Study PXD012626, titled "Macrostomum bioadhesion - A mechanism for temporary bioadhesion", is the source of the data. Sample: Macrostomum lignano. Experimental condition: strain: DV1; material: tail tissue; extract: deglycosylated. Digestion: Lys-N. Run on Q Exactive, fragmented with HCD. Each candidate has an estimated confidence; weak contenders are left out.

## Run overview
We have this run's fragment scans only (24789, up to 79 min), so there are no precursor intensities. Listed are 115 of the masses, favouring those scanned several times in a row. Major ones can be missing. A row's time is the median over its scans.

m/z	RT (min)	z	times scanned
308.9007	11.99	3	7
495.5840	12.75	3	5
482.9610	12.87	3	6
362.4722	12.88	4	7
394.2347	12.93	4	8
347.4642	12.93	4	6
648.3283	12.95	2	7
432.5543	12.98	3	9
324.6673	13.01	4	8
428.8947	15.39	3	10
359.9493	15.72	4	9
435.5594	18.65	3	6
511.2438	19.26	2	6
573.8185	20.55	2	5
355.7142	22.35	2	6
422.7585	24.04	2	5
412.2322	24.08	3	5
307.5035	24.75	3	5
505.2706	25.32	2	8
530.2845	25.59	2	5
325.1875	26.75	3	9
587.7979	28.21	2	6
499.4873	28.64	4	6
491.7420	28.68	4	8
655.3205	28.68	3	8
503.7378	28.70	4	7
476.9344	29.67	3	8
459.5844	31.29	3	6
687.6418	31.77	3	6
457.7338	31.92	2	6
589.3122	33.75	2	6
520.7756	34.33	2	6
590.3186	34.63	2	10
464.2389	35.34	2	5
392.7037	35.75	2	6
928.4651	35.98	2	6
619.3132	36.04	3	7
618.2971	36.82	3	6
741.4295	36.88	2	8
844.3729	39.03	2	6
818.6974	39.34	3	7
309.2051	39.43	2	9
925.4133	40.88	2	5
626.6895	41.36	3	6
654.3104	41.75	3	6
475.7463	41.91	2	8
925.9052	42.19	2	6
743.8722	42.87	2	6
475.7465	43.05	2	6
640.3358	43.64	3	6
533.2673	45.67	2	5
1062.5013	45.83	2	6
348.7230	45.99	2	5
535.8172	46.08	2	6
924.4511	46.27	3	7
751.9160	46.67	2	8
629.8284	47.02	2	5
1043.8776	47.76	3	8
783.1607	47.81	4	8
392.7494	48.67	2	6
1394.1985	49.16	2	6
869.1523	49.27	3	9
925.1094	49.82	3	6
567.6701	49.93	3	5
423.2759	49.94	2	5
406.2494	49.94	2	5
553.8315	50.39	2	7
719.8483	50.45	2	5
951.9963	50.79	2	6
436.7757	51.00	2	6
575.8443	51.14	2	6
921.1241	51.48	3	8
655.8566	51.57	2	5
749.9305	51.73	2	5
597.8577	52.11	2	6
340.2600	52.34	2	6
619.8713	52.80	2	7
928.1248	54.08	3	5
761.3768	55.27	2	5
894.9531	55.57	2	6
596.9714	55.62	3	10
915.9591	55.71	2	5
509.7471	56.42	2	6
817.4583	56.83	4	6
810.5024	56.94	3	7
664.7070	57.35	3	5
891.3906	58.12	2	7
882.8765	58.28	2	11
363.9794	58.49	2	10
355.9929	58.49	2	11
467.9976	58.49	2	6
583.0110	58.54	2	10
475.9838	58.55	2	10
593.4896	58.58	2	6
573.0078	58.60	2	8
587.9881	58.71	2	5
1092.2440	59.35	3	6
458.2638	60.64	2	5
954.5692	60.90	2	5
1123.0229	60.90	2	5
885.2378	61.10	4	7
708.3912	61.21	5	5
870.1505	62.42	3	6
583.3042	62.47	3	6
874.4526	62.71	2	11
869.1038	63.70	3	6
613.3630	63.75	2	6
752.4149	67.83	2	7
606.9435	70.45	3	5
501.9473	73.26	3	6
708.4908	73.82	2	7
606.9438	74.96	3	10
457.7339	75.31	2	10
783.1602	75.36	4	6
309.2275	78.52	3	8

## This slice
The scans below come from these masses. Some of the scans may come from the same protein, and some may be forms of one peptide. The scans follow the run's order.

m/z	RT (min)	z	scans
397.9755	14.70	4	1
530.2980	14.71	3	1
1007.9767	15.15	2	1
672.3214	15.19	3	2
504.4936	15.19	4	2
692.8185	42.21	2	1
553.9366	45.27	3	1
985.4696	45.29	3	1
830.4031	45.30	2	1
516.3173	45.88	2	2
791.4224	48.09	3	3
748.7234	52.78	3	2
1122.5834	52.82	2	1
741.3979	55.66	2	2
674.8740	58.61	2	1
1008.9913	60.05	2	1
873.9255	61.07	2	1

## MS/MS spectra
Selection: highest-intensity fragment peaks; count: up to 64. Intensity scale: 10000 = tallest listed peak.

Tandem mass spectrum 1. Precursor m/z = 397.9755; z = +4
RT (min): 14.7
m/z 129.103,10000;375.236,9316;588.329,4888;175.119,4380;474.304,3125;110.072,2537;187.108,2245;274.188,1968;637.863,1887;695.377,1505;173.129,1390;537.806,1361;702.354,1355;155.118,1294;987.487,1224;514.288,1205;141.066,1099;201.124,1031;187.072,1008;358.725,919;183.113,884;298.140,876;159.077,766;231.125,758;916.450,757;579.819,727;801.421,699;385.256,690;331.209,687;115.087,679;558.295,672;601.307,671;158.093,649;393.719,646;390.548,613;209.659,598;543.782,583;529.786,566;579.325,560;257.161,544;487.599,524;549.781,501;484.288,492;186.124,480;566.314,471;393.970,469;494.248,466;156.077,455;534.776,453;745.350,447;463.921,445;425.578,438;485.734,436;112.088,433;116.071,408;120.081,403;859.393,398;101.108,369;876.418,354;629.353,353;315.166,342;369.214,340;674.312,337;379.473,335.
Interpretation: KADVTSRDGGKVTVR
Assignment confidence: very high, 99%
Source protein: Paramyosin (A0A1I8JI03)
Interpreted peaks:
| m/z | ion |
|---|---|
| 175.12 | y1 +R |
| 274.19 | y2 +V |
| 375.24 | y3 +T |
| 474.30 | y4 +V |
| 358.73 | y7 2+ +GGK |
| 537.81 | y10 2+ +SRD |
| 588.33 | y11 2+ +T |
| 637.86 | y12 2+ +V |
| 425.58 | y12 3+ |
| 695.38 | y13 2+ +D |
| 463.92 | y13 3+ |
| 487.60 | y14 3+ +A |
| 315.17 | b3 +KAD |
| 987.49 | b10 |
| 494.25 | b10 2+ |
| 558.30 | b11 2+ +K |
| 158.09 | y1-NH3 |
| 257.16 | y2-NH3 |
| 579.33 | y11-H2O 2+ |
| 579.82 | y11-NH3 2+ |
| 629.35 | y12-NH3 2+ |
| 183.11 | b2-NH3 |
| 298.14 | b3-NH3 |
| 485.73 | b10-NH3 2+ |
| 549.78 | b11-NH3 2+ |
| 101.11 | a1 |
| 393.72 | p-NH3 4+ |
| 159.08 | int AD-CO |
| 173.13 | int VT-CO |
| 186.12 | int GK |
| 187.07 | int AD |
| 201.12 | int VT |
| 112.09 | immonium R-NH3 |
| 393.97 | p-NH3 4+ isotope |

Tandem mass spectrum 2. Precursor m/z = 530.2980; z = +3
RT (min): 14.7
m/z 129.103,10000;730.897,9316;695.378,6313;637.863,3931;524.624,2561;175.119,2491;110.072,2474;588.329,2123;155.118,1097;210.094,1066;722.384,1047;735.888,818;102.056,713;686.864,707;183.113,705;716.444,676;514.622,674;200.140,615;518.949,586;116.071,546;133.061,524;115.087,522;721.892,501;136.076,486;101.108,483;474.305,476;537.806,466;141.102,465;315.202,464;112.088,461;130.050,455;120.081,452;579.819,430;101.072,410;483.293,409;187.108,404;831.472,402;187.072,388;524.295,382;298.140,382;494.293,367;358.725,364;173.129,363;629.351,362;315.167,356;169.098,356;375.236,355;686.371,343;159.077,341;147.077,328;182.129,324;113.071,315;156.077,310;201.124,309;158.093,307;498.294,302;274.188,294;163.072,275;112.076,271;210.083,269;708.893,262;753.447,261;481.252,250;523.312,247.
The same neutral mass as scan 1, at another charge and at about the same time. The peaks in common include that scan's y2, y3, y4, y7 2+, y10 2+, y11 2+, y12 2+ and y13 2+.
Interpretation: KADVTSRDGGKVTVR
Assignment confidence: very high, 99%
Source protein: Paramyosin (A0A1I8JI03)
Interpreted peaks:
| m/z | ion |
|---|---|
| 175.12 | y1 +R |
| 274.19 | y2 +V |
| 375.24 | y3 +T |
| 474.31 | y4 +V |
| 716.44 | y7 +GGK |
| 358.73 | y7 2+ |
| 831.47 | y8 +D |
| 494.29 | y9 2+ +R |
| 537.81 | y10 2+ +S |
| 588.33 | y11 2+ +T |
| 637.86 | y12 2+ +V |
| 695.38 | y13 2+ +D |
| 730.90 | y14 2+ +A |
| 200.14 | b2 +KA |
| 315.17 | b3 +D |
| 158.09 | y1-NH3 |
| 579.82 | y11-NH3 2+ |
| 629.35 | y12-NH3 2+ |
| 686.37 | y13-H2O 2+ |
| 686.86 | y13-NH3 2+ |
| 721.89 | y14-H2O 2+ |
| 722.38 | y14-NH3 2+ |
| 182.13 | b2-H2O |
| 183.11 | b2-NH3 |
| 298.14 | b3-NH3 |
| 101.11 | a1 |
| 524.30 | p-H2O 3+ |
| 524.62 | p-NH3 3+ |
| 159.08 | int AD-CO |
| 173.13 | int VT-CO |
| 187.07 | int AD |
| 201.12 | int VT |
| 112.09 | immonium R-NH3 |

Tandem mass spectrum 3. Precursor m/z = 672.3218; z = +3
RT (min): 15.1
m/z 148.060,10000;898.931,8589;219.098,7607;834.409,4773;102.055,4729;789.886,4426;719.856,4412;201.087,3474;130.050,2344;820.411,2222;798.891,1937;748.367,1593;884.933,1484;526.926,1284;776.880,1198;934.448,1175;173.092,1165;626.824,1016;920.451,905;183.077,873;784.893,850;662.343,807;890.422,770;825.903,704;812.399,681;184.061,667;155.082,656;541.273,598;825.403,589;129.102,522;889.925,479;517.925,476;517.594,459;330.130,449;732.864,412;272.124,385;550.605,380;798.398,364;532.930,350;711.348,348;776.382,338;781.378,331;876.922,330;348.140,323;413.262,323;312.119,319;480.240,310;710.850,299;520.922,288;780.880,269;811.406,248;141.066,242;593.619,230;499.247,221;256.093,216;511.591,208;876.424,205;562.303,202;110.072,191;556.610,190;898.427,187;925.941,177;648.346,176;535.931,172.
Interpretation: KQRPREEQAEADGTAEAE
Assignment confidence: very high, 99%
Source protein: Paramyosin (A0A1I8JI03)
Interpreted peaks:
| m/z | ion |
|---|---|
| 148.06 | y1 +E |
| 219.10 | y2 +A |
| 348.14 | y3 +E |
| 413.26 | b3 +KQR |
| 562.30 | b9 2+ |
| 626.82 | b10 2+ +E |
| 662.34 | b11 2+ +A |
| 719.86 | b12 2+ +D |
| 748.37 | b13 2+ +G |
| 798.89 | b14 2+ +T |
| 834.41 | b15 2+ +A |
| 898.93 | b16 2+ +E |
| 934.45 | b17 2+ +A |
| 130.05 | y1-H2O |
| 201.09 | y2-H2O |
| 330.13 | y3-H2O |
| 710.85 | b12-H2O 2+ |
| 711.35 | b12-NH3 2+ |
| 789.89 | b14-H2O 2+ |
| 825.40 | b15-H2O 2+ |
| 825.90 | b15-NH3 2+ |
| 889.93 | b16-H2O 2+ |
| 890.42 | b16-NH3 2+ |
| 925.94 | b17-NH3 2+ |
| 155.08 | int TA-H2O |
| 173.09 | int TA |
| 272.12 | int AEA |
| 102.06 | immonium E |

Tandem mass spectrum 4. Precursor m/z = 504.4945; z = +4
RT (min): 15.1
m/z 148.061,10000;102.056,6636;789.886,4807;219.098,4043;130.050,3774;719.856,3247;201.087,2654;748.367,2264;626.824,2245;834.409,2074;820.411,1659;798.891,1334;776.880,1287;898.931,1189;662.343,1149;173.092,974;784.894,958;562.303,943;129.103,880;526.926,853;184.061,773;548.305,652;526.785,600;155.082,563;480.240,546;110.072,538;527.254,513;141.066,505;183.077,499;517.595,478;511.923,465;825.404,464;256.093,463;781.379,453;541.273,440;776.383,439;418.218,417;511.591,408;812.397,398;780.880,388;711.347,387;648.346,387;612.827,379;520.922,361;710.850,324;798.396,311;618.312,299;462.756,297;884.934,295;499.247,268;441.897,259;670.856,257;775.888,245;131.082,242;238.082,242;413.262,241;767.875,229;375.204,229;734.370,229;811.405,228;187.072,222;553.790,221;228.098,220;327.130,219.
The same neutral mass as scan 3, at another charge and at about the same time. The peaks in common include that scan's b11 2+, b12 2+, b13 2+, b14 2+, b15 2+, b16 2+, y1 and y2.
Interpretation: KQRPREEQAEADGTAEAE
Assignment confidence: very high, 99%
Source protein: Paramyosin (A0A1I8JI03)
Interpreted peaks:
| m/z | ion |
|---|---|
| 148.06 | y1 +E |
| 219.10 | y2 +A |
| 413.26 | b3 +KQR |
| 462.76 | b7 2+ |
| 526.79 | b8 2+ +Q |
| 562.30 | b9 2+ +A |
| 375.20 | b9 3+ |
| 626.82 | b10 2+ +E |
| 418.22 | b10 3+ |
| 662.34 | b11 2+ +A |
| 441.90 | b11 3+ |
| 719.86 | b12 2+ +D |
| 480.24 | b12 3+ |
| 748.37 | b13 2+ +G |
| 499.25 | b13 3+ |
| 798.89 | b14 2+ +T |
| 834.41 | b15 2+ +A |
| 898.93 | b16 2+ +E |
| 130.05 | y1-H2O |
| 201.09 | y2-H2O |
| 553.79 | b9-NH3 2+ |
| 618.31 | b10-NH3 2+ |
| 710.85 | b12-H2O 2+ |
| 711.35 | b12-NH3 2+ |
| 789.89 | b14-H2O 2+ |
| 825.40 | b15-H2O 2+ |
| 155.08 | int TA-H2O |
| 173.09 | int TA |
| 187.07 | int AD |
| 102.06 | immonium E |

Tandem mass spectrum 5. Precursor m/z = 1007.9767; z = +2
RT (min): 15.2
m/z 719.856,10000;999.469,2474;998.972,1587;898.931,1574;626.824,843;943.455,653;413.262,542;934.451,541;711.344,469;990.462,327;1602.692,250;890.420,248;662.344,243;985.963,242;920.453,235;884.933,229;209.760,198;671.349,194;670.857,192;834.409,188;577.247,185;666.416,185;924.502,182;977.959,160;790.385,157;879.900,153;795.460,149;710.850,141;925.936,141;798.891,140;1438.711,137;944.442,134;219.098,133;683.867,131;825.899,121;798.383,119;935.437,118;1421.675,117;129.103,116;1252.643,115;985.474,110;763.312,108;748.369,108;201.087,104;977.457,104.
Same neutral mass as scan 3, in a different charge state and at about the same time. Shared peaks include that scan's b11 2+, b12 2+, b13 2+, b14 2+, b15 2+, b16 2+, b17 2+ and y2.
Interpretation: KQRPREEQAEADGTAEAE
Assignment confidence: very high, 99%
Source protein: Paramyosin (A0A1I8JI03)
Interpreted peaks:
| m/z | ion |
|---|---|
| 219.10 | y2 +AE |
| 577.25 | y6 |
| 763.31 | y8 +AD |
| 1602.69 | y15 |
| 879.90 | y16 2+ +R |
| 413.26 | b3 +KQR |
| 666.42 | b5 +PR |
| 795.46 | b6 +E |
| 924.50 | b7 +E |
| 1252.64 | b10 +QAE |
| 626.82 | b10 2+ |
| 662.34 | b11 2+ +A |
| 1438.71 | b12 +D |
| 719.86 | b12 2+ |
| 748.37 | b13 2+ +G |
| 798.89 | b14 2+ +T |
| 834.41 | b15 2+ +A |
| 898.93 | b16 2+ +E |
| 934.45 | b17 2+ +A |
| 201.09 | y2-H2O |
| 1421.68 | b12-NH3 |
| 710.85 | b12-H2O 2+ |
| 711.34 | b12-NH3 2+ |
| 790.39 | b14-NH3 2+ |
| 825.90 | b15-NH3 2+ |
| 890.42 | b16-NH3 2+ |
| 925.94 | b17-NH3 2+ |
| 998.97 | p-H2O 2+ |
| 999.47 | p-NH3 2+ |

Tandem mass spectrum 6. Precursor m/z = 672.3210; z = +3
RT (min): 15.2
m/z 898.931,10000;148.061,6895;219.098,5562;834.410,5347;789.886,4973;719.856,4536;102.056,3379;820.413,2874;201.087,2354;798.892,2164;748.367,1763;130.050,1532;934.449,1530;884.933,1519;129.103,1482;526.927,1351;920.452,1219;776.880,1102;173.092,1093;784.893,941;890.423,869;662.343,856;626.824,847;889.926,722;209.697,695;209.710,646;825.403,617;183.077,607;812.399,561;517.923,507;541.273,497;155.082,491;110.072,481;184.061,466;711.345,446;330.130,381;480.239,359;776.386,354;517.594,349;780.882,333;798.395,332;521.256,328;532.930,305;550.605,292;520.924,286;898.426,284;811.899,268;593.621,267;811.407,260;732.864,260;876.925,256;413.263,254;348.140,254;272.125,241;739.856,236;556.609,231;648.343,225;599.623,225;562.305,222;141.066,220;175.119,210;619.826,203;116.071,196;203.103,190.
The same neutral mass as scan 5, at another charge and at about the same time. The peaks in common include that scan's b11 2+, b12 2+, b13 2+, b14 2+, b15 2+, b16 2+, b17 2+ and y2.
Interpretation: KQRPREEQAEADGTAEAE
Assignment confidence: very high, 99%
Source protein: Paramyosin (A0A1I8JI03)
Interpreted peaks:
| m/z | ion |
|---|---|
| 148.06 | y1 +E |
| 219.10 | y2 +A |
| 348.14 | y3 +E |
| 413.26 | b3 +KQR |
| 562.31 | b9 2+ |
| 626.82 | b10 2+ +E |
| 662.34 | b11 2+ +A |
| 719.86 | b12 2+ +D |
| 748.37 | b13 2+ +G |
| 798.89 | b14 2+ +T |
| 834.41 | b15 2+ +A |
| 898.93 | b16 2+ +E |
| 934.45 | b17 2+ +A |
| 130.05 | y1-H2O |
| 201.09 | y2-H2O |
| 330.13 | y3-H2O |
| 711.35 | b12-NH3 2+ |
| 739.86 | b13-NH3 2+ |
| 789.89 | b14-H2O 2+ |
| 825.40 | b15-H2O 2+ |
| 889.93 | b16-H2O 2+ |
| 890.42 | b16-NH3 2+ |
| 155.08 | int TA-H2O |
| 173.09 | int TA |
| 272.13 | int AEA |
| 102.06 | immonium E |

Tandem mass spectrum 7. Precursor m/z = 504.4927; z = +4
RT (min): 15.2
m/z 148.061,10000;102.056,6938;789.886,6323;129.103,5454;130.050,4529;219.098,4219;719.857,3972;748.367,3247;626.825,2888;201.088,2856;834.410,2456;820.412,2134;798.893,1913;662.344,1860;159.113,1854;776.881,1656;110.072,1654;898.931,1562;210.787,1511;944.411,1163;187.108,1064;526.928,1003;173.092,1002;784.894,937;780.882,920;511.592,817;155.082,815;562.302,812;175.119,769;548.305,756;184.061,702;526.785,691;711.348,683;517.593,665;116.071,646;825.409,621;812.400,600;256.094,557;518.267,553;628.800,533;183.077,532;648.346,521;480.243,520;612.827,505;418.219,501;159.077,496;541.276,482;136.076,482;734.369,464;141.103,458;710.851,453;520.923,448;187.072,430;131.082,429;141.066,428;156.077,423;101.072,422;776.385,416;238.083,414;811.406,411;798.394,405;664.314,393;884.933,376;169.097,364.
The same neutral mass as scan 6, at another charge and at about the same time. Shared peaks include that scan's b11 2+, b12 2+, b13 2+, b14 2+, b15 2+, b16 2+, y1 and y2.
Interpretation: KQRPREEQAEADGTAEAE
Assignment confidence: very high, 99%
Source protein: Paramyosin (A0A1I8JI03)
Interpreted peaks:
| m/z | ion |
|---|---|
| 148.06 | y1 +E |
| 219.10 | y2 +A |
| 526.79 | b8 2+ |
| 562.30 | b9 2+ +A |
| 626.83 | b10 2+ +E |
| 418.22 | b10 3+ |
| 662.34 | b11 2+ +A |
| 719.86 | b12 2+ +D |
| 480.24 | b12 3+ |
| 748.37 | b13 2+ +G |
| 798.89 | b14 2+ +T |
| 834.41 | b15 2+ +A |
| 898.93 | b16 2+ +E |
| 130.05 | y1-H2O |
| 201.09 | y2-H2O |
| 518.27 | b8-NH3 2+ |
| 710.85 | b12-H2O 2+ |
| 711.35 | b12-NH3 2+ |
| 789.89 | b14-H2O 2+ |
| 825.41 | b15-H2O 2+ |
| 131.08 | int GT-CO |
| 141.07 | int GT-H2O |
| 155.08 | int TA-H2O |
| 159.08 | int GT |
| 173.09 | int TA |
| 187.07 | int AD |
| 101.07 | immonium Q |
| 102.06 | immonium E |

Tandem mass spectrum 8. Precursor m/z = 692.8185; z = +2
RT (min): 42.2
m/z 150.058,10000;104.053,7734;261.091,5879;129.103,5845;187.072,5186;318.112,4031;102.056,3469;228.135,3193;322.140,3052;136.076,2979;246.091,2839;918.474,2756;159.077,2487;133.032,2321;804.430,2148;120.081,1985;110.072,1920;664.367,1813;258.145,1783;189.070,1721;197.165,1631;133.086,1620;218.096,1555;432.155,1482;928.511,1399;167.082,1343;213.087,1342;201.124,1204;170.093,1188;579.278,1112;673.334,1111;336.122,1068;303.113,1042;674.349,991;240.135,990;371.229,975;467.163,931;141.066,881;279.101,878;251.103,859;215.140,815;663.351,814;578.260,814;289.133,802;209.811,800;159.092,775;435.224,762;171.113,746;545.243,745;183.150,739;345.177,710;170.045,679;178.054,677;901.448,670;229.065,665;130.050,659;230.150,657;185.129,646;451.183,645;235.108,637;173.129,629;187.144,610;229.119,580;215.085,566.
Interpretation: KC(cam)TTSILNMGEM
Assignment confidence: very high, 99%
Source protein: Paramyosin (A0A1I8JI03)
Interpreted peaks:
| m/z | ion |
|---|---|
| 150.06 | y1 +M |
| 279.10 | y2 +E |
| 336.12 | y3 +G |
| 467.16 | y4 +M |
| 289.13 | b2 +KC(cam) |
| 578.26 | b5 +TTS |
| 804.43 | b7 +IL |
| 918.47 | b8 +N |
| 261.09 | y2-H2O |
| 318.11 | y3-H2O |
| 673.33 | b6-H2O |
| 901.45 | b8-NH3 |
| 303.11 | int NMG |
| 432.16 | int NMGE |
| 102.06 | immonium E |
| 104.05 | immonium M |

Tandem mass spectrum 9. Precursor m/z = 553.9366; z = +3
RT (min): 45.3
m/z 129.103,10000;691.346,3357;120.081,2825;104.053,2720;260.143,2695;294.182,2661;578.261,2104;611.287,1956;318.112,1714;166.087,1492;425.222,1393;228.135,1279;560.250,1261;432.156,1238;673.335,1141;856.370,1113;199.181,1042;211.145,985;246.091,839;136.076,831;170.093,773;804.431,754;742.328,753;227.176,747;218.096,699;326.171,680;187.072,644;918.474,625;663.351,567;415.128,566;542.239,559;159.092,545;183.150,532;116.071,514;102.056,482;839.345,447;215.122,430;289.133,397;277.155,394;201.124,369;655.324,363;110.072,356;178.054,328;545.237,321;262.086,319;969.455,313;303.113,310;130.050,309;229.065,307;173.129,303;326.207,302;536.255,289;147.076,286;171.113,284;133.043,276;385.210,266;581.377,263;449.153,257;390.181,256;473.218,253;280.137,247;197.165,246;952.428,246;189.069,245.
Relative to scan 8, the neutral mass is about 275.17 Da heavier. The peaks in common include scan 8's b2, b5, b7 and b8. Moved by the same mass: that scan's y1 to 425.22 (y3 here), y3 to 611.29 (y5 here), y4 to 742.33 (y6 here).
Interpretation: KC(cam)TTSILNMGEMKF
Assignment confidence: very high, 99%
Source protein: Paramyosin (A0A1I8JI03)
Interpreted peaks:
| m/z | ion |
|---|---|
| 166.09 | y1 +F |
| 294.18 | y2 +K |
| 425.22 | y3 +M |
| 611.29 | y5 +GE |
| 742.33 | y6 +M |
| 856.37 | y7 +N |
| 969.46 | y8 +L |
| 289.13 | b2 +KC(cam) |
| 390.18 | b3 +T |
| 578.26 | b5 +TS |
| 691.35 | b6 +I |
| 804.43 | b7 +L |
| 918.47 | b8 +N |
| 277.16 | y2-NH3 |
| 536.26 | y4-H2O |
| 839.35 | y7-NH3 |
| 952.43 | y8-NH3 |
| 473.22 | b4-H2O |
| 560.25 | b5-H2O |
| 673.34 | b6-H2O |
| 663.35 | a6 |
| 173.13 | int SI-CO |
| 187.07 | int GE |
| 189.07 | int MG |
| 199.18 | int IL-CO |
| 201.12 | int SI |
| 218.10 | int NM-CO |
| 227.18 | int IL |
| 228.14 | int LN |
| 246.09 | int NM |
| 260.14 | int MK |
| 262.09 | int C(cam)T |
| 303.11 | int NMG |
| 318.11 | int MGE |
| 432.16 | int NMGE |
| 449.15 | int MGEM |
| 102.06 | immonium E |
| 104.05 | immonium M |
| 120.08 | immonium F |
| 133.04 | immonium C(cam) |

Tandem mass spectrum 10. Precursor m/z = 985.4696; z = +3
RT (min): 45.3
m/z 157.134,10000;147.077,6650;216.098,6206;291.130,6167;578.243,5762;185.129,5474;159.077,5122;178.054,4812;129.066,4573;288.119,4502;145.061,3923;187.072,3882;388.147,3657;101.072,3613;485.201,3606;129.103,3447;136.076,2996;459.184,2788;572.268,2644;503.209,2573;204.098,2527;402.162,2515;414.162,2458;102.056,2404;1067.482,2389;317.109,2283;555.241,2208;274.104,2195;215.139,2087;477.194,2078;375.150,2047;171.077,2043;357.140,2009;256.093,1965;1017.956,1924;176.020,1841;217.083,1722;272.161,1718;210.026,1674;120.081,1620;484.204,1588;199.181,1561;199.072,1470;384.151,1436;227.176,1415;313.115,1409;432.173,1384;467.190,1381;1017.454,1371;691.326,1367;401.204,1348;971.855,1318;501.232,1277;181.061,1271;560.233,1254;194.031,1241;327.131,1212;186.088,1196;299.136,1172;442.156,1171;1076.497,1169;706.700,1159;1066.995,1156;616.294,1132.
Interpretation: AISDNAYSNMLQERENQSVLITGESGAG
Assignment confidence: high, 90%
Source protein: Paramyosin (A0A1I8JI03)
Interpreted peaks:
| m/z | ion |
|---|---|
| 147.08 | y2 +AG |
| 204.10 | y3 +G |
| 291.13 | y4 +S |
| 477.19 | y6 +GE |
| 578.24 | y7 +T |
| 691.33 | y8 +I |
| 185.13 | b2 +AI |
| 272.16 | b3 +S |
| 501.23 | b5 +DN |
| 572.27 | b6 +A |
| 129.07 | y2-H2O |
| 186.09 | y3-H2O |
| 402.16 | y5-H2O |
| 459.18 | y6-H2O |
| 560.23 | y7-H2O |
| 484.20 | b5-NH3 |
| 555.24 | b6-NH3 |
| 1017.45 | b18-H2O 2+ |
| 1017.96 | b18-NH3 2+ |
| 1067.48 | b19-NH3 2+ |
| 157.13 | a2 |
| 216.10 | int SGA |
| 256.09 | int GES-H2O |
| 274.10 | int GES |
| 288.12 | int TGE |
| 317.11 | int SDN |
| 375.15 | int TGES |
| 388.15 | int SDNA |
| 401.20 | int ITGE |
| 101.07 | immonium Q |
| 102.06 | immonium E |
| 136.08 | immonium Y |

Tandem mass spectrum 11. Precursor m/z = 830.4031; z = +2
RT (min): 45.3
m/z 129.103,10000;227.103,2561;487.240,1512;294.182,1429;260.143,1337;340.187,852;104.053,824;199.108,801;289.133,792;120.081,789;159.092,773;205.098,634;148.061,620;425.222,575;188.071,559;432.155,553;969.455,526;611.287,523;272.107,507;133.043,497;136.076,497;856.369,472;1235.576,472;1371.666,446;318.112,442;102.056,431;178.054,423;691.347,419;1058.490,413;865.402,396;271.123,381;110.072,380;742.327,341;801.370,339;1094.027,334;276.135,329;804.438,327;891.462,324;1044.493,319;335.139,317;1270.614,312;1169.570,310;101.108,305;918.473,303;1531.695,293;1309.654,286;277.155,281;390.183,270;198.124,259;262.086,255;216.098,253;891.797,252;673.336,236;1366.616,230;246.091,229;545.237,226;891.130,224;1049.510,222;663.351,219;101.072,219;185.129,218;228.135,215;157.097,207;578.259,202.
The same neutral mass as scan 9, at another charge and at about the same time. Recurring here: that scan's b6, b8, y2, y3, y5, y6, y7 and y8.
Interpretation: KC(cam)TTSILNMGEMKF
Assignment confidence: very high, 99%
Source protein: Paramyosin (A0A1I8JI03)
Interpreted peaks:
| m/z | ion |
|---|---|
| 294.18 | y2 +KF |
| 425.22 | y3 +M |
| 611.29 | y5 +GE |
| 742.33 | y6 +M |
| 856.37 | y7 +N |
| 969.46 | y8 +L |
| 1169.57 | y10 +SI |
| 1270.61 | y11 +T |
| 1371.67 | y12 +T |
| 1531.70 | y13 +C(cam) |
| 289.13 | b2 +KC(cam) |
| 390.18 | b3 +T |
| 578.26 | b5 +TS |
| 691.35 | b6 +I |
| 918.47 | b8 +LN |
| 1049.51 | b9 +M |
| 1235.58 | b11 +GE |
| 1366.62 | b12 +M |
| 277.16 | y2-NH3 |
| 271.12 | b2-H2O |
| 272.11 | b2-NH3 |
| 673.34 | b6-H2O |
| 101.11 | a1 |
| 663.35 | a6 |
| 318.11 | int MGE |
| 432.16 | int NMGE |
| 102.06 | immonium E |
| 104.05 | immonium M |
| 120.08 | immonium F |
| 133.04 | immonium C(cam) |

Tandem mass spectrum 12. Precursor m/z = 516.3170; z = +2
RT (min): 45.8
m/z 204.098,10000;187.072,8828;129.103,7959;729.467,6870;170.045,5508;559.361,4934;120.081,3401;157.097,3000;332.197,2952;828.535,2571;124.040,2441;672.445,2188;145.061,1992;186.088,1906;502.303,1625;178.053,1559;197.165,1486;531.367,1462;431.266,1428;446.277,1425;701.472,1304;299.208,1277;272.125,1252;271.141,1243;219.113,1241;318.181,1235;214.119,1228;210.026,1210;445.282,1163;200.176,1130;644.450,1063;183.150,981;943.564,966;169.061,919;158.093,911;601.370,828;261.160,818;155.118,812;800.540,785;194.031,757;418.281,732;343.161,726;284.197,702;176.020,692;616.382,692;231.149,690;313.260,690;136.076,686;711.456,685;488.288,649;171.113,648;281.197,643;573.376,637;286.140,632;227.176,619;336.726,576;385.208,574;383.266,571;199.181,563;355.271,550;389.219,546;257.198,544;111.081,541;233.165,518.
Interpretation: KVAFLLGVNA
Assignment confidence: very high, 99%
Source protein: Paramyosin (A0A1I8JI03)
Interpreted peaks:
| m/z | ion |
|---|---|
| 204.10 | y2 +NA |
| 299.21 | b3 +KVA |
| 446.28 | b4 +F |
| 559.36 | b5 +L |
| 672.45 | b6 +L |
| 336.73 | b6 2+ |
| 729.47 | b7 +G |
| 828.54 | b8 +V |
| 186.09 | y2-H2O |
| 187.07 | y2-NH3 |
| 286.14 | y3-NH3 |
| 343.16 | y4-NH3 |
| 281.20 | b3-H2O |
| 711.46 | b7-H2O |
| 200.18 | a2 |
| 418.28 | a4 |
| 531.37 | a5 |
| 644.45 | a6 |
| 701.47 | a7 |
| 800.54 | a8 |
| 129.10 | int GV-CO |
| 157.10 | int GV |
| 171.11 | int VA |
| 199.18 | int LL-CO |
| 214.12 | int VN |
| 219.11 | int AF |
| 227.18 | int LL |
| 233.17 | int FL-CO |
| 261.16 | int FL |
| 271.14 | int GVN |
| 284.20 | int LLG |
| 318.18 | int VAF |
| 332.20 | int AFL |
| 383.27 | int LLGV |
| 431.27 | int VAFL |
| 445.28 | int AFLL |
| 120.08 | immonium F |

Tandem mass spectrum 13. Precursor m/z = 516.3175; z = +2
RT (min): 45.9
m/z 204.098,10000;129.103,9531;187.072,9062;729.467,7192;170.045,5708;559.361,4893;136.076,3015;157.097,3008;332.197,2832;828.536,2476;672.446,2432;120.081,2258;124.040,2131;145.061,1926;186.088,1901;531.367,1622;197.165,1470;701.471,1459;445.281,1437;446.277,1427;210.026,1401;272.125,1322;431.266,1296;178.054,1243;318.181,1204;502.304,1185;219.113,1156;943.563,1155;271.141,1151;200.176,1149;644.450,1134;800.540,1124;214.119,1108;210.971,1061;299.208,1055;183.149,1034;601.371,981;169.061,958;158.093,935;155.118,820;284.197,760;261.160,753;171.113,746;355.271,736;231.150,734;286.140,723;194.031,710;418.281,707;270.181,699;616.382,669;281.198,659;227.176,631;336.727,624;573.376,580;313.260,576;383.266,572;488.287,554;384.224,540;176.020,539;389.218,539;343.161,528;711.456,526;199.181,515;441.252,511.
Same precursor as scan 12 and at about the same time. The peaks in common include scan 12's b3, b4, b5, b6, b6 2+, b7, b8 and y2.
Interpretation: KVAFLLGVNA
Assignment confidence: very high, 99%
Source protein: Paramyosin (A0A1I8JI03)
Interpreted peaks:
| m/z | ion |
|---|---|
| 204.10 | y2 +NA |
| 299.21 | b3 +KVA |
| 446.28 | b4 +F |
| 559.36 | b5 +L |
| 672.45 | b6 +L |
| 336.73 | b6 2+ |
| 729.47 | b7 +G |
| 828.54 | b8 +V |
| 186.09 | y2-H2O |
| 187.07 | y2-NH3 |
| 286.14 | y3-NH3 |
| 343.16 | y4-NH3 |
| 281.20 | b3-H2O |
| 711.46 | b7-H2O |
| 200.18 | a2 |
| 418.28 | a4 |
| 531.37 | a5 |
| 644.45 | a6 |
| 701.47 | a7 |
| 800.54 | a8 |
| 270.18 | int LGV |
| 271.14 | int GVN |
| 284.20 | int LLG |
| 318.18 | int VAF |
| 332.20 | int AFL |
| 383.27 | int LLGV |
| 384.22 | int LGVN |
| 431.27 | int VAFL |
| 445.28 | int AFLL |
| 120.08 | immonium F |

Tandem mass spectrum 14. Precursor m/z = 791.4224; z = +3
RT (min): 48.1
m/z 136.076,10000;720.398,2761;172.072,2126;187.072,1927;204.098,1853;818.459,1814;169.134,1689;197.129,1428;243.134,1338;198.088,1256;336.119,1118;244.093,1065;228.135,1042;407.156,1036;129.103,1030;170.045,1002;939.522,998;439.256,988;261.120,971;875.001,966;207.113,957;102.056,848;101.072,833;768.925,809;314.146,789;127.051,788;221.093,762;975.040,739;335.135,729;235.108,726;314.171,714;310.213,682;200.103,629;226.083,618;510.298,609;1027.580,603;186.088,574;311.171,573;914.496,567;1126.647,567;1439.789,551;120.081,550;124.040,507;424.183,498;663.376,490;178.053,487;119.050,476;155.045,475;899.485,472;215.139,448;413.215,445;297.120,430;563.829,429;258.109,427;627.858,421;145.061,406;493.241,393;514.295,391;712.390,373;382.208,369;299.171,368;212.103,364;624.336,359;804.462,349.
Interpretation: KKGTLEEQIVQANPVLEAYGNA
Assignment confidence: very high, 99%
Source protein: Paramyosin (A0A1I8JI03)
Interpreted peaks:
| m/z | ion |
|---|---|
| 204.10 | y2 +NA |
| 261.12 | y3 +G |
| 424.18 | y4 +Y |
| 129.10 | b2 2+ +KK |
| 914.50 | b8 |
| 1027.58 | b9 +I |
| 514.30 | b9 2+ |
| 1126.65 | b10 +V |
| 563.83 | b10 2+ |
| 627.86 | b11 2+ +Q |
| 663.38 | b12 2+ +A |
| 1439.79 | b13 +N |
| 720.40 | b13 2+ |
| 768.93 | b14 2+ +P |
| 818.46 | b15 2+ +V |
| 875.00 | b16 2+ +L |
| 939.52 | b17 2+ +E |
| 975.04 | b18 2+ +A |
| 186.09 | y2-H2O |
| 187.07 | y2-NH3 |
| 244.09 | y3-NH3 |
| 407.16 | y4-NH3 |
| 169.13 | int PV-CO |
| 172.07 | int GN |
| 197.13 | int PV |
| 200.10 | int QA |
| 207.11 | int AY-CO |
| 212.10 | int NP |
| 215.14 | int TL |
| 221.09 | int YG |
| 228.14 | int VQ |
| 235.11 | int AY |
| 243.13 | int LE |
| 258.11 | int EQ |
| 299.17 | int VQA |
| 310.21 | int PVL |
| 311.17 | int NPV |
| 314.15 | int QAN |
| 314.17 | int LEA |
| 335.14 | int YGN |
| 382.21 | int ANPV |
| 413.22 | int VQAN |
| 439.26 | int PVLE |
| 101.07 | immonium Q |
| 102.06 | immonium E |
| 136.08 | immonium Y |

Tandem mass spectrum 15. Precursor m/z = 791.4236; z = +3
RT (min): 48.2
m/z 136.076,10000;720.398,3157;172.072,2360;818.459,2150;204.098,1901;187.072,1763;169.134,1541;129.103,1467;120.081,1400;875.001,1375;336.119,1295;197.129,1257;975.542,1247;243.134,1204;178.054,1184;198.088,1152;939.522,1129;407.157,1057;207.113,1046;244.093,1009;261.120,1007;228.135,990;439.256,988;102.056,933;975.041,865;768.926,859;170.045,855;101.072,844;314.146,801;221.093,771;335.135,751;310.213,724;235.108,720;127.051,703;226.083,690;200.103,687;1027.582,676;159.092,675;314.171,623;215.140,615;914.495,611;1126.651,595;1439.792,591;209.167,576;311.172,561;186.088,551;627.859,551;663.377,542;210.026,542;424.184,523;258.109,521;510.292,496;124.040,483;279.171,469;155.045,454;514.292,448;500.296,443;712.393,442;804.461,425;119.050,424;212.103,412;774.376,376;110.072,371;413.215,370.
The same precursor as scan 14 and at about the same time. Shared peaks include scan 14's b14 2+, b15 2+, b16 2+, b17 2+, b18 2+, y2, y3 and y4.
Interpretation: KKGTLEEQIVQANPVLEAYGNA
Assignment confidence: very high, 99%
Source protein: Paramyosin (A0A1I8JI03)
Interpreted peaks:
| m/z | ion |
|---|---|
| 204.10 | y2 +NA |
| 261.12 | y3 +G |
| 424.18 | y4 +Y |
| 129.10 | b2 2+ +KK |
| 914.50 | b8 |
| 1027.58 | b9 +I |
| 514.29 | b9 2+ |
| 1126.65 | b10 +V |
| 627.86 | b11 2+ +Q |
| 663.38 | b12 2+ +A |
| 1439.79 | b13 +N |
| 720.40 | b13 2+ |
| 768.93 | b14 2+ +P |
| 818.46 | b15 2+ +V |
| 875.00 | b16 2+ +L |
| 939.52 | b17 2+ +E |
| 975.04 | b18 2+ +A |
| 186.09 | y2-H2O |
| 187.07 | y2-NH3 |
| 244.09 | y3-NH3 |
| 407.16 | y4-NH3 |
| 169.13 | int PV-CO |
| 172.07 | int GN |
| 197.13 | int PV |
| 200.10 | int QA |
| 207.11 | int AY-CO |
| 212.10 | int NP |
| 215.14 | int TL |
| 221.09 | int YG |
| 228.14 | int VQ |
| 235.11 | int AY |
| 243.13 | int LE |
| 258.11 | int EQ |
| 310.21 | int PVL |
| 311.17 | int NPV |
| 314.15 | int QAN |
| 314.17 | int LEA |
| 335.14 | int YGN |
| 413.22 | int VQAN |
| 439.26 | int PVLE |
| 510.29 | int PVLEA |
| 101.07 | immonium Q |
| 102.06 | immonium E |
| 136.08 | immonium Y |
| 975.54 | b18 2+ isotope |

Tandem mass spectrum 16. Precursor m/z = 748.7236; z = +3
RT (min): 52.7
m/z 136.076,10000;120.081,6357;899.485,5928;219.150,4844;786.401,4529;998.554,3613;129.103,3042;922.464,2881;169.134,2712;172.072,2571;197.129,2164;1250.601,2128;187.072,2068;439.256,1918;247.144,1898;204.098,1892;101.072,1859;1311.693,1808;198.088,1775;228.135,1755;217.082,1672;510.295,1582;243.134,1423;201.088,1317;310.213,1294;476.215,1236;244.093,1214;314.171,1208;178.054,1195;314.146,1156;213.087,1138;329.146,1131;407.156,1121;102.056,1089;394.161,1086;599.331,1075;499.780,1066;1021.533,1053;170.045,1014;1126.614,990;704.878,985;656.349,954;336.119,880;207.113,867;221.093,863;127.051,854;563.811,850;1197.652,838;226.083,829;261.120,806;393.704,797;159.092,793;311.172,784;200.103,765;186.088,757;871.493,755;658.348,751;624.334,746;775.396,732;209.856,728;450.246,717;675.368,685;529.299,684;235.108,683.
Against scan 14, this peptide measures about 128.10 Da lighter. Recurring here: scan 14's y2 and y3. Moved by the same mass, divided by the ion's charge: that scan's b8 to 786.40 (b7 here), b9 to 899.49 (b8 here), b9 2+ to 450.25 (b8 2+ here), b10 to 998.55 (b9 here), b10 2+ to 499.78 (b9 2+ here).
Interpretation: KGTLEEQIVQANPVLEAYGNA
Assignment confidence: very high, 99%
Source protein: Paramyosin (A0A1I8JI03)
Interpreted peaks:
| m/z | ion |
|---|---|
| 204.10 | y2 +NA |
| 261.12 | y3 +G |
| 529.30 | b5 |
| 658.35 | b6 +E |
| 786.40 | b7 +Q |
| 393.70 | b7 2+ |
| 899.49 | b8 +I |
| 450.25 | b8 2+ |
| 998.55 | b9 +V |
| 499.78 | b9 2+ |
| 1126.61 | b10 +Q |
| 563.81 | b10 2+ |
| 1197.65 | b11 +A |
| 599.33 | b11 2+ |
| 1311.69 | b12 +N |
| 656.35 | b12 2+ |
| 704.88 | b13 2+ +P |
| 186.09 | y2-H2O |
| 187.07 | y2-NH3 |
| 244.09 | y3-NH3 |
| 407.16 | y4-NH3 |
| 871.49 | a8 |
| 310.21 | int PVL |
| 311.17 | int NPV |
| 314.15 | int QAN |
| 314.17 | int LEA |
| 439.26 | int PVLE |
| 510.30 | int PVLEA |
| 101.07 | immonium Q |
| 102.06 | immonium E |
| 136.08 | immonium Y |

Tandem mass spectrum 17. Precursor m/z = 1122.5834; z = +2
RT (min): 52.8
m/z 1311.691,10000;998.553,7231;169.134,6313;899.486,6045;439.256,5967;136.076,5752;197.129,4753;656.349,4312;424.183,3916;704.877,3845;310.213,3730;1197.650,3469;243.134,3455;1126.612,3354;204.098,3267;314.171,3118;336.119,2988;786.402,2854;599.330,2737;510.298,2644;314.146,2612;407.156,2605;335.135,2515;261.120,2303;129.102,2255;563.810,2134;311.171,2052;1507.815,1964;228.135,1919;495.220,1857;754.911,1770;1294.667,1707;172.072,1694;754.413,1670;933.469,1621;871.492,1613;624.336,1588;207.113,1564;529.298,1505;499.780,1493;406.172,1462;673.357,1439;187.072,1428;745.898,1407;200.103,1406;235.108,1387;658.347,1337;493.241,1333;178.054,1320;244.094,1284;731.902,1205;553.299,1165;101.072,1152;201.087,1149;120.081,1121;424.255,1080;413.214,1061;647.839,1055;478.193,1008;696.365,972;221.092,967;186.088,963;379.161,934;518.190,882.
Same neutral mass as scan 16, at another charge and at about the same time. Shared peaks include that scan's b10 2+, b11, b11 2+, b12, b12 2+, b13 2+, y2 and y3.
Interpretation: KGTLEEQIVQANPVLEAYGNA
Assignment confidence: very high, 99%
Source protein: Paramyosin (A0A1I8JI03)
Interpreted peaks:
| m/z | ion |
|---|---|
| 204.10 | y2 +NA |
| 261.12 | y3 +G |
| 424.18 | y4 +Y |
| 495.22 | y5 +A |
| 933.47 | y9 |
| 529.30 | b5 |
| 658.35 | b6 +E |
| 786.40 | b7 +Q |
| 899.49 | b8 +I |
| 998.55 | b9 +V |
| 1126.61 | b10 +Q |
| 563.81 | b10 2+ |
| 1197.65 | b11 +A |
| 599.33 | b11 2+ |
| 1311.69 | b12 +N |
| 656.35 | b12 2+ |
| 704.88 | b13 2+ +P |
| 1507.82 | b14 +V |
| 754.41 | b14 2+ |
| 186.09 | y2-H2O |
| 187.07 | y2-NH3 |
| 244.09 | y3-NH3 |
| 406.17 | y4-H2O |
| 407.16 | y4-NH3 |
| 478.19 | y5-NH3 |
| 1294.67 | b12-NH3 |
| 647.84 | b12-NH3 2+ |
| 696.37 | b13-NH3 2+ |
| 745.90 | b14-NH3 2+ |
| 871.49 | a8 |
| 169.13 | int PV-CO |
| 172.07 | int GN |
| 197.13 | int PV |
| 200.10 | int QA |
| 201.09 | int EA |
| 207.11 | int AY-CO |
| 221.09 | int YG |
| 228.14 | int VQ |
| 235.11 | int AY |
| 243.13 | int LE |
| 310.21 | int PVL |
| 311.17 | int NPV |
| 314.15 | int QAN |
| 314.17 | int LEA |
| 335.14 | int YGN |
| 413.21 | int VQAN |
| 424.26 | int NPVL |
| 439.26 | int PVLE |
| 673.36 | int PVLEAY |
| 101.07 | immonium Q |
| 136.08 | immonium Y |
| 754.91 | b14 2+ isotope |

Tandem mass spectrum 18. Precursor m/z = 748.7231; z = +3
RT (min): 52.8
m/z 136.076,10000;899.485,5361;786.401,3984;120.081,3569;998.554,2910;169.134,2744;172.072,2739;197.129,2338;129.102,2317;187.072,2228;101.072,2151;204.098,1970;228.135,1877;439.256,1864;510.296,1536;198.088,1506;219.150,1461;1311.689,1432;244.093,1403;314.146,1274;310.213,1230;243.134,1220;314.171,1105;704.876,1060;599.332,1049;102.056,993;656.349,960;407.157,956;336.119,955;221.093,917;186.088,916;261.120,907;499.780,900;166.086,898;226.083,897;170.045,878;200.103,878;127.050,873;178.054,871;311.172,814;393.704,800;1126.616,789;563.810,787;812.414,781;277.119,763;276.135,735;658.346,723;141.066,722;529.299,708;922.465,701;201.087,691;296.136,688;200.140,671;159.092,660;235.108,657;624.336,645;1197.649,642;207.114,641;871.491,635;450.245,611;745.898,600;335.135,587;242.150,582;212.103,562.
The same precursor as scan 16 and at about the same time. Shared peaks include that scan's b10 2+, b11, b11 2+, b12, b12 2+, b13 2+, y2 and y3.
Interpretation: KGTLEEQIVQANPVLEAYGNA
Assignment confidence: very high, 99%
Source protein: Paramyosin (A0A1I8JI03)
Interpreted peaks:
| m/z | ion |
|---|---|
| 204.10 | y2 +NA |
| 261.12 | y3 +G |
| 529.30 | b5 |
| 658.35 | b6 +E |
| 786.40 | b7 +Q |
| 393.70 | b7 2+ |
| 899.49 | b8 +I |
| 450.25 | b8 2+ |
| 998.55 | b9 +V |
| 499.78 | b9 2+ |
| 1126.62 | b10 +Q |
| 563.81 | b10 2+ |
| 1197.65 | b11 +A |
| 599.33 | b11 2+ |
| 1311.69 | b12 +N |
| 656.35 | b12 2+ |
| 704.88 | b13 2+ +P |
| 186.09 | y2-H2O |
| 187.07 | y2-NH3 |
| 244.09 | y3-NH3 |
| 407.16 | y4-NH3 |
| 745.90 | b14-NH3 2+ |
| 871.49 | a8 |
| 169.13 | int PV-CO |
| 172.07 | int GN |
| 197.13 | int PV |
| 200.10 | int QA |
| 200.14 | int VQ-CO |
| 201.09 | int EA |
| 207.11 | int AY-CO |
| 212.10 | int NP |
| 221.09 | int YG |
| 228.14 | int VQ |
| 235.11 | int AY |
| 242.15 | int QI |
| 243.13 | int LE |
| 310.21 | int PVL |
| 311.17 | int NPV |
| 314.15 | int QAN |
| 314.17 | int LEA |
| 335.14 | int YGN |
| 439.26 | int PVLE |
| 510.30 | int PVLEA |
| 101.07 | immonium Q |
| 102.06 | immonium E |
| 136.08 | immonium Y |

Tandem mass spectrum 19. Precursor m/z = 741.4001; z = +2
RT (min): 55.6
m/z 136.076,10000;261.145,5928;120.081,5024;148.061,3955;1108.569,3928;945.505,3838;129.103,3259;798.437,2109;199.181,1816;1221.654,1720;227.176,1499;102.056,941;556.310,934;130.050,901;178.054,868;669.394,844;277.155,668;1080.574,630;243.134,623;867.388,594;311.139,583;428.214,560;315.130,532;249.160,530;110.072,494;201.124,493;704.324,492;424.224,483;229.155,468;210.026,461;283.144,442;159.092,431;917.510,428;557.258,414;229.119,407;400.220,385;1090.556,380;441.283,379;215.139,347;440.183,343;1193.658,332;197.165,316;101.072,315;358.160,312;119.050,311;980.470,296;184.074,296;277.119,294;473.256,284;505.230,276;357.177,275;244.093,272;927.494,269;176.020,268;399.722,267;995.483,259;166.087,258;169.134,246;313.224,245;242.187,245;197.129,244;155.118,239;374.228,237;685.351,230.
Interpretation: KIAGADIEFYLLE
Assignment confidence: very high, 99%
Source protein: Paramyosin (A0A1I8JI03)
Interpreted peaks:
| m/z | ion |
|---|---|
| 148.06 | y1 +E |
| 261.15 | y2 +L |
| 374.23 | y3 +L |
| 242.19 | b2 +KI |
| 313.22 | b3 +A |
| 441.28 | b5 +GA |
| 556.31 | b6 +D |
| 669.39 | b7 +I |
| 798.44 | b8 +E |
| 399.72 | b8 2+ |
| 945.51 | b9 +F |
| 473.26 | b9 2+ |
| 1108.57 | b10 +Y |
| 1221.65 | b11 +L |
| 130.05 | y1-H2O |
| 243.13 | y2-H2O |
| 927.49 | b9-H2O |
| 1090.56 | b10-H2O |
| 917.51 | a9 |
| 1080.57 | a10 |
| 1193.66 | a11 |
| 199.18 | int LL-CO |
| 201.12 | int DI-CO |
| 227.18 | int LL |
| 229.12 | int DI |
| 244.09 | int GAD |
| 249.16 | int YL-CO |
| 277.12 | int EF |
| 277.16 | int YL |
| 283.14 | int FY-CO |
| 311.14 | int FY |
| 315.13 | int AGAD |
| 357.18 | int GADI |
| 358.16 | int DIE |
| 424.22 | int FYL |
| 440.18 | int EFY |
| 505.23 | int DIEF |
| 102.06 | immonium E |
| 120.08 | immonium F |
| 136.08 | immonium Y |

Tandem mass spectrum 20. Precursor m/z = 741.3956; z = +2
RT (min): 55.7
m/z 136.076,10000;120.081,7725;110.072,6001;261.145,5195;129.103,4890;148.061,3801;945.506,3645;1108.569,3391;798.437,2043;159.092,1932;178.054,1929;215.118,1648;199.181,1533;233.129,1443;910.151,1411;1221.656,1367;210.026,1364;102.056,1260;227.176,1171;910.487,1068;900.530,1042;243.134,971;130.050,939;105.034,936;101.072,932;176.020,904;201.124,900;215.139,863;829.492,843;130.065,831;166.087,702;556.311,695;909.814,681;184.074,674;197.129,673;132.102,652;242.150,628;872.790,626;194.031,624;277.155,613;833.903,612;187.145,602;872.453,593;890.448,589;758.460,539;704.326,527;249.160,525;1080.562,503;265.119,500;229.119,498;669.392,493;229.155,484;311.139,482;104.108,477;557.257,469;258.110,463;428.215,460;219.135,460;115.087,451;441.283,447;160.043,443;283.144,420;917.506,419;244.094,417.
The same precursor as scan 19 and at about the same time. Shared peaks include scan 19's b6, b7, b8, b9, b10, b11, y1 and y2.
Interpretation: KIAGADIEFYLLE
Assignment confidence: high, 90%
Source protein: Paramyosin (A0A1I8JI03)
Interpreted peaks:
| m/z | ion |
|---|---|
| 148.06 | y1 +E |
| 261.15 | y2 +L |
| 441.28 | b5 |
| 556.31 | b6 +D |
| 669.39 | b7 +I |
| 798.44 | b8 +E |
| 945.51 | b9 +F |
| 1108.57 | b10 +Y |
| 1221.66 | b11 +L |
| 130.05 | y1-H2O |
| 243.13 | y2-H2O |
| 917.51 | a9 |
| 199.18 | int LL-CO |
| 201.12 | int DI-CO |
| 227.18 | int LL |
| 229.12 | int DI |
| 242.15 | int IAG |
| 244.09 | int GAD |
| 249.16 | int YL-CO |
| 277.16 | int YL |
| 283.14 | int FY-CO |
| 311.14 | int FY |
| 102.06 | immonium E |
| 120.08 | immonium F |
| 136.08 | immonium Y |

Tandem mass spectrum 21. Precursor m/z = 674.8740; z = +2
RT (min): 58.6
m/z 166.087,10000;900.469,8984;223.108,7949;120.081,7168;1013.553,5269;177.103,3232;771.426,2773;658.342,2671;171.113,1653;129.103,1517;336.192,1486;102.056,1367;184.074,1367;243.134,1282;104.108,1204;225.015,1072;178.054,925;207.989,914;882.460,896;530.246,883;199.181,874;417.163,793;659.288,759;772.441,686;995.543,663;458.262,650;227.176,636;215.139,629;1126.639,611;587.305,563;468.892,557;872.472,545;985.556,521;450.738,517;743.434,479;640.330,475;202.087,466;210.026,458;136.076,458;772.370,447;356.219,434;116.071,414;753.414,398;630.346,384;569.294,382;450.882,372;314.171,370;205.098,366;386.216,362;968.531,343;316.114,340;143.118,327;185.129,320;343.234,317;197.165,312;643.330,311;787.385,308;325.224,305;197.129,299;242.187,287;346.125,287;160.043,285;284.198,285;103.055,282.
Interpretation: KLTDEAIEILGF
Assignment confidence: very high, 99%
Source protein: Paramyosin (A0A1I8JI03)
Interpreted peaks:
| m/z | ion |
|---|---|
| 166.09 | y1 +F |
| 223.11 | y2 +G |
| 336.19 | y3 +L |
| 242.19 | b2 +KL |
| 343.23 | b3 +T |
| 458.26 | b4 +D |
| 587.31 | b5 +E |
| 658.34 | b6 +A |
| 771.43 | b7 +I |
| 386.22 | b7 2+ |
| 900.47 | b8 +E |
| 450.74 | b8 2+ |
| 1013.55 | b9 +I |
| 1126.64 | b10 +L |
| 205.10 | y2-H2O |
| 325.22 | b3-H2O |
| 569.29 | b5-H2O |
| 640.33 | b6-H2O |
| 753.41 | b7-H2O |
| 882.46 | b8-H2O |
| 995.54 | b9-H2O |
| 630.35 | a6 |
| 743.43 | a7 |
| 872.47 | a8 |
| 985.56 | a9 |
| 143.12 | int LG-CO |
| 171.11 | int LG |
| 185.13 | int AI |
| 197.13 | int LT-H2O |
| 199.18 | int IL-CO |
| 215.14 | int LT |
| 227.18 | int IL |
| 243.13 | int IE |
| 284.20 | int ILG |
| 314.17 | int EAI |
| 316.11 | int DEA |
| 346.13 | int TDE |
| 356.22 | int IEI |
| 417.16 | int TDEA |
| 102.06 | immonium E |
| 120.08 | immonium F |

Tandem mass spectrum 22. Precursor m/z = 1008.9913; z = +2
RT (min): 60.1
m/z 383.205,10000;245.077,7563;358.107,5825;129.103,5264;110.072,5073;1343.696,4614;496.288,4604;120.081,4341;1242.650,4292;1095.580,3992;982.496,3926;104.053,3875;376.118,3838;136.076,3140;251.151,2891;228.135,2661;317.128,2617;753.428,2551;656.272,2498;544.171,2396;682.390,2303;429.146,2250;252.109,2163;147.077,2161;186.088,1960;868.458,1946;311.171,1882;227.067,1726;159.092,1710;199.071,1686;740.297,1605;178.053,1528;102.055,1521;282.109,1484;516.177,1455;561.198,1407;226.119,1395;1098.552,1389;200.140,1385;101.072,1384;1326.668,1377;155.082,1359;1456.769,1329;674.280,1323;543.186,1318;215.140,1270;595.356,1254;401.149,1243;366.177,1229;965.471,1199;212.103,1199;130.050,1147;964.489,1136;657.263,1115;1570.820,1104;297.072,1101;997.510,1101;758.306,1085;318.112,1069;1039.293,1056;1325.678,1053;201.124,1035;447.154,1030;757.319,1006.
Interpretation: EDMANLTFLNDASVLHNL
Assignment confidence: very high, 99%
Source protein: Paramyosin (A0A1I8JI03)
Interpreted peaks:
| m/z | ion |
|---|---|
| 383.21 | y3 +HNL |
| 496.29 | y4 +L |
| 595.36 | y5 +V |
| 682.39 | y6 +S |
| 753.43 | y7 +A |
| 868.46 | y8 +D |
| 982.50 | y9 +N |
| 1095.58 | y10 +L |
| 1242.65 | y11 +F |
| 1343.70 | y12 +T |
| 1456.77 | y13 +L |
| 1570.82 | y14 +N |
| 245.08 | b2 +ED |
| 376.12 | b3 +M |
| 447.15 | b4 +A |
| 561.20 | b5 +N |
| 674.28 | b6 +L |
| 228.14 | y2-H2O |
| 366.18 | y3-NH3 |
| 964.49 | y9-H2O |
| 965.47 | y9-NH3 |
| 1325.68 | y12-H2O |
| 1326.67 | y12-NH3 |
| 227.07 | b2-H2O |
| 358.11 | b3-H2O |
| 429.15 | b4-H2O |
| 543.19 | b5-H2O |
| 544.17 | b5-NH3 |
| 656.27 | b6-H2O |
| 757.32 | b7-H2O |
| 758.31 | b7-NH3 |
| 102.06 | a1 |
| 186.09 | int AN |
| 215.14 | int LT |
| 251.15 | int LH |
| 252.11 | int HN |
| 317.13 | int MAN |
| 318.11 | int DMA |
| 104.05 | immonium M |
| 110.07 | immonium H |
| 120.08 | immonium F |

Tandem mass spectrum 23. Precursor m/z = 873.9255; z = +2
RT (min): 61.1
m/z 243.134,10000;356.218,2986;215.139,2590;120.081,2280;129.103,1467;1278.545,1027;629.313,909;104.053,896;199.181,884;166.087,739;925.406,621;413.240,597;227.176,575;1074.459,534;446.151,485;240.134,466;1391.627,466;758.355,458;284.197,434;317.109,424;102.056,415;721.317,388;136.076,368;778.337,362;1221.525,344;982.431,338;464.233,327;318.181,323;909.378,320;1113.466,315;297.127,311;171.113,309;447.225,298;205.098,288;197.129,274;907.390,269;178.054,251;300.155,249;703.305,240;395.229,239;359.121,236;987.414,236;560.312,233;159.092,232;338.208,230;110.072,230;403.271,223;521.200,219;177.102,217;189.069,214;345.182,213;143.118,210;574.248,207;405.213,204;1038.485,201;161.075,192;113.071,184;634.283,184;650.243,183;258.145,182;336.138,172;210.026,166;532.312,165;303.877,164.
Interpretation: IEILGFSNDEKFGMF
Assignment confidence: very high, 99%
Source protein: Paramyosin (A0A1I8JI03)
Interpreted peaks:
| m/z | ion |
|---|---|
| 166.09 | y1 +F |
| 297.13 | y2 +M |
| 629.31 | y5 +KFG |
| 758.36 | y6 +E |
| 1074.46 | y9 +SND |
| 1221.53 | y10 +F |
| 1278.55 | y11 +G |
| 1391.63 | y12 +L |
| 243.13 | b2 +IE |
| 356.22 | b3 +I |
| 336.14 | y3-H2O |
| 338.21 | b3-H2O |
| 215.14 | a2 |
| 143.12 | int LG-CO |
| 161.08 | int GM-CO |
| 171.11 | int LG |
| 177.10 | int GF-CO |
| 189.07 | int GM |
| 199.18 | int IL-CO |
| 205.10 | int GF |
| 227.18 | int IL |
| 240.13 | int EK-H2O |
| 258.15 | int EK |
| 284.20 | int ILG |
| 317.11 | int SND |
| 318.18 | int LGF |
| 359.12 | int NDE |
| 405.21 | int EKF |
| 413.24 | int EILG |
| 446.15 | int SNDE |
| 464.23 | int KFGM |
| 102.06 | immonium E |
| 104.05 | immonium M |
| 120.08 | immonium F |

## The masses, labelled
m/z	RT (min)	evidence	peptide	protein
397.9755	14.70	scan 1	KADVTSRDGGKVTVR	Paramyosin (A0A1I8JI03)
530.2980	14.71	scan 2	KADVTSRDGGKVTVR	Paramyosin (A0A1I8JI03)
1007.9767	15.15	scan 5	KQRPREEQAEADGTAEAE	Paramyosin (A0A1I8JI03)
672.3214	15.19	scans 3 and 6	KQRPREEQAEADGTAEAE	Paramyosin (A0A1I8JI03)
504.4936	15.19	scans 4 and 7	KQRPREEQAEADGTAEAE	Paramyosin (A0A1I8JI03)
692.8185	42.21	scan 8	KC(cam)TTSILNMGEM	Paramyosin (A0A1I8JI03)
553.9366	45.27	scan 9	KC(cam)TTSILNMGEMKF	Paramyosin (A0A1I8JI03)
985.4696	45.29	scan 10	AISDNAYSNMLQERENQSVLITGESGAG	Paramyosin (A0A1I8JI03)
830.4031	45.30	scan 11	KC(cam)TTSILNMGEMKF	Paramyosin (A0A1I8JI03)
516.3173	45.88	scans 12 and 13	KVAFLLGVNA	Paramyosin (A0A1I8JI03)
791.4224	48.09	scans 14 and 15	KKGTLEEQIVQANPVLEAYGNA	Paramyosin (A0A1I8JI03)
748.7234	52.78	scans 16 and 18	KGTLEEQIVQANPVLEAYGNA	Paramyosin (A0A1I8JI03)
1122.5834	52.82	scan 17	KGTLEEQIVQANPVLEAYGNA	Paramyosin (A0A1I8JI03)
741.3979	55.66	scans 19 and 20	KIAGADIEFYLLE	Paramyosin (A0A1I8JI03)
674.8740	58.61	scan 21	KLTDEAIEILGF	Paramyosin (A0A1I8JI03)
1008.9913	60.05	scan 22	EDMANLTFLNDASVLHNL	Paramyosin (A0A1I8JI03)
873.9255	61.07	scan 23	IEILGFSNDEKFGMF	Paramyosin (A0A1I8JI03)

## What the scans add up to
- Scans 1, 2, 3, 4, 5, 6, 7, 8, 9, 10, 11, 12, 13, 14, 15, 16, 17, 18, 19, 20, 21, 22 and 23: 12 peptides of Paramyosin (A0A1I8JI03). These scans cover residues 76-90, 116-133, 184-211, 242-263, 287-299 and 360-422 of its 1988 residues.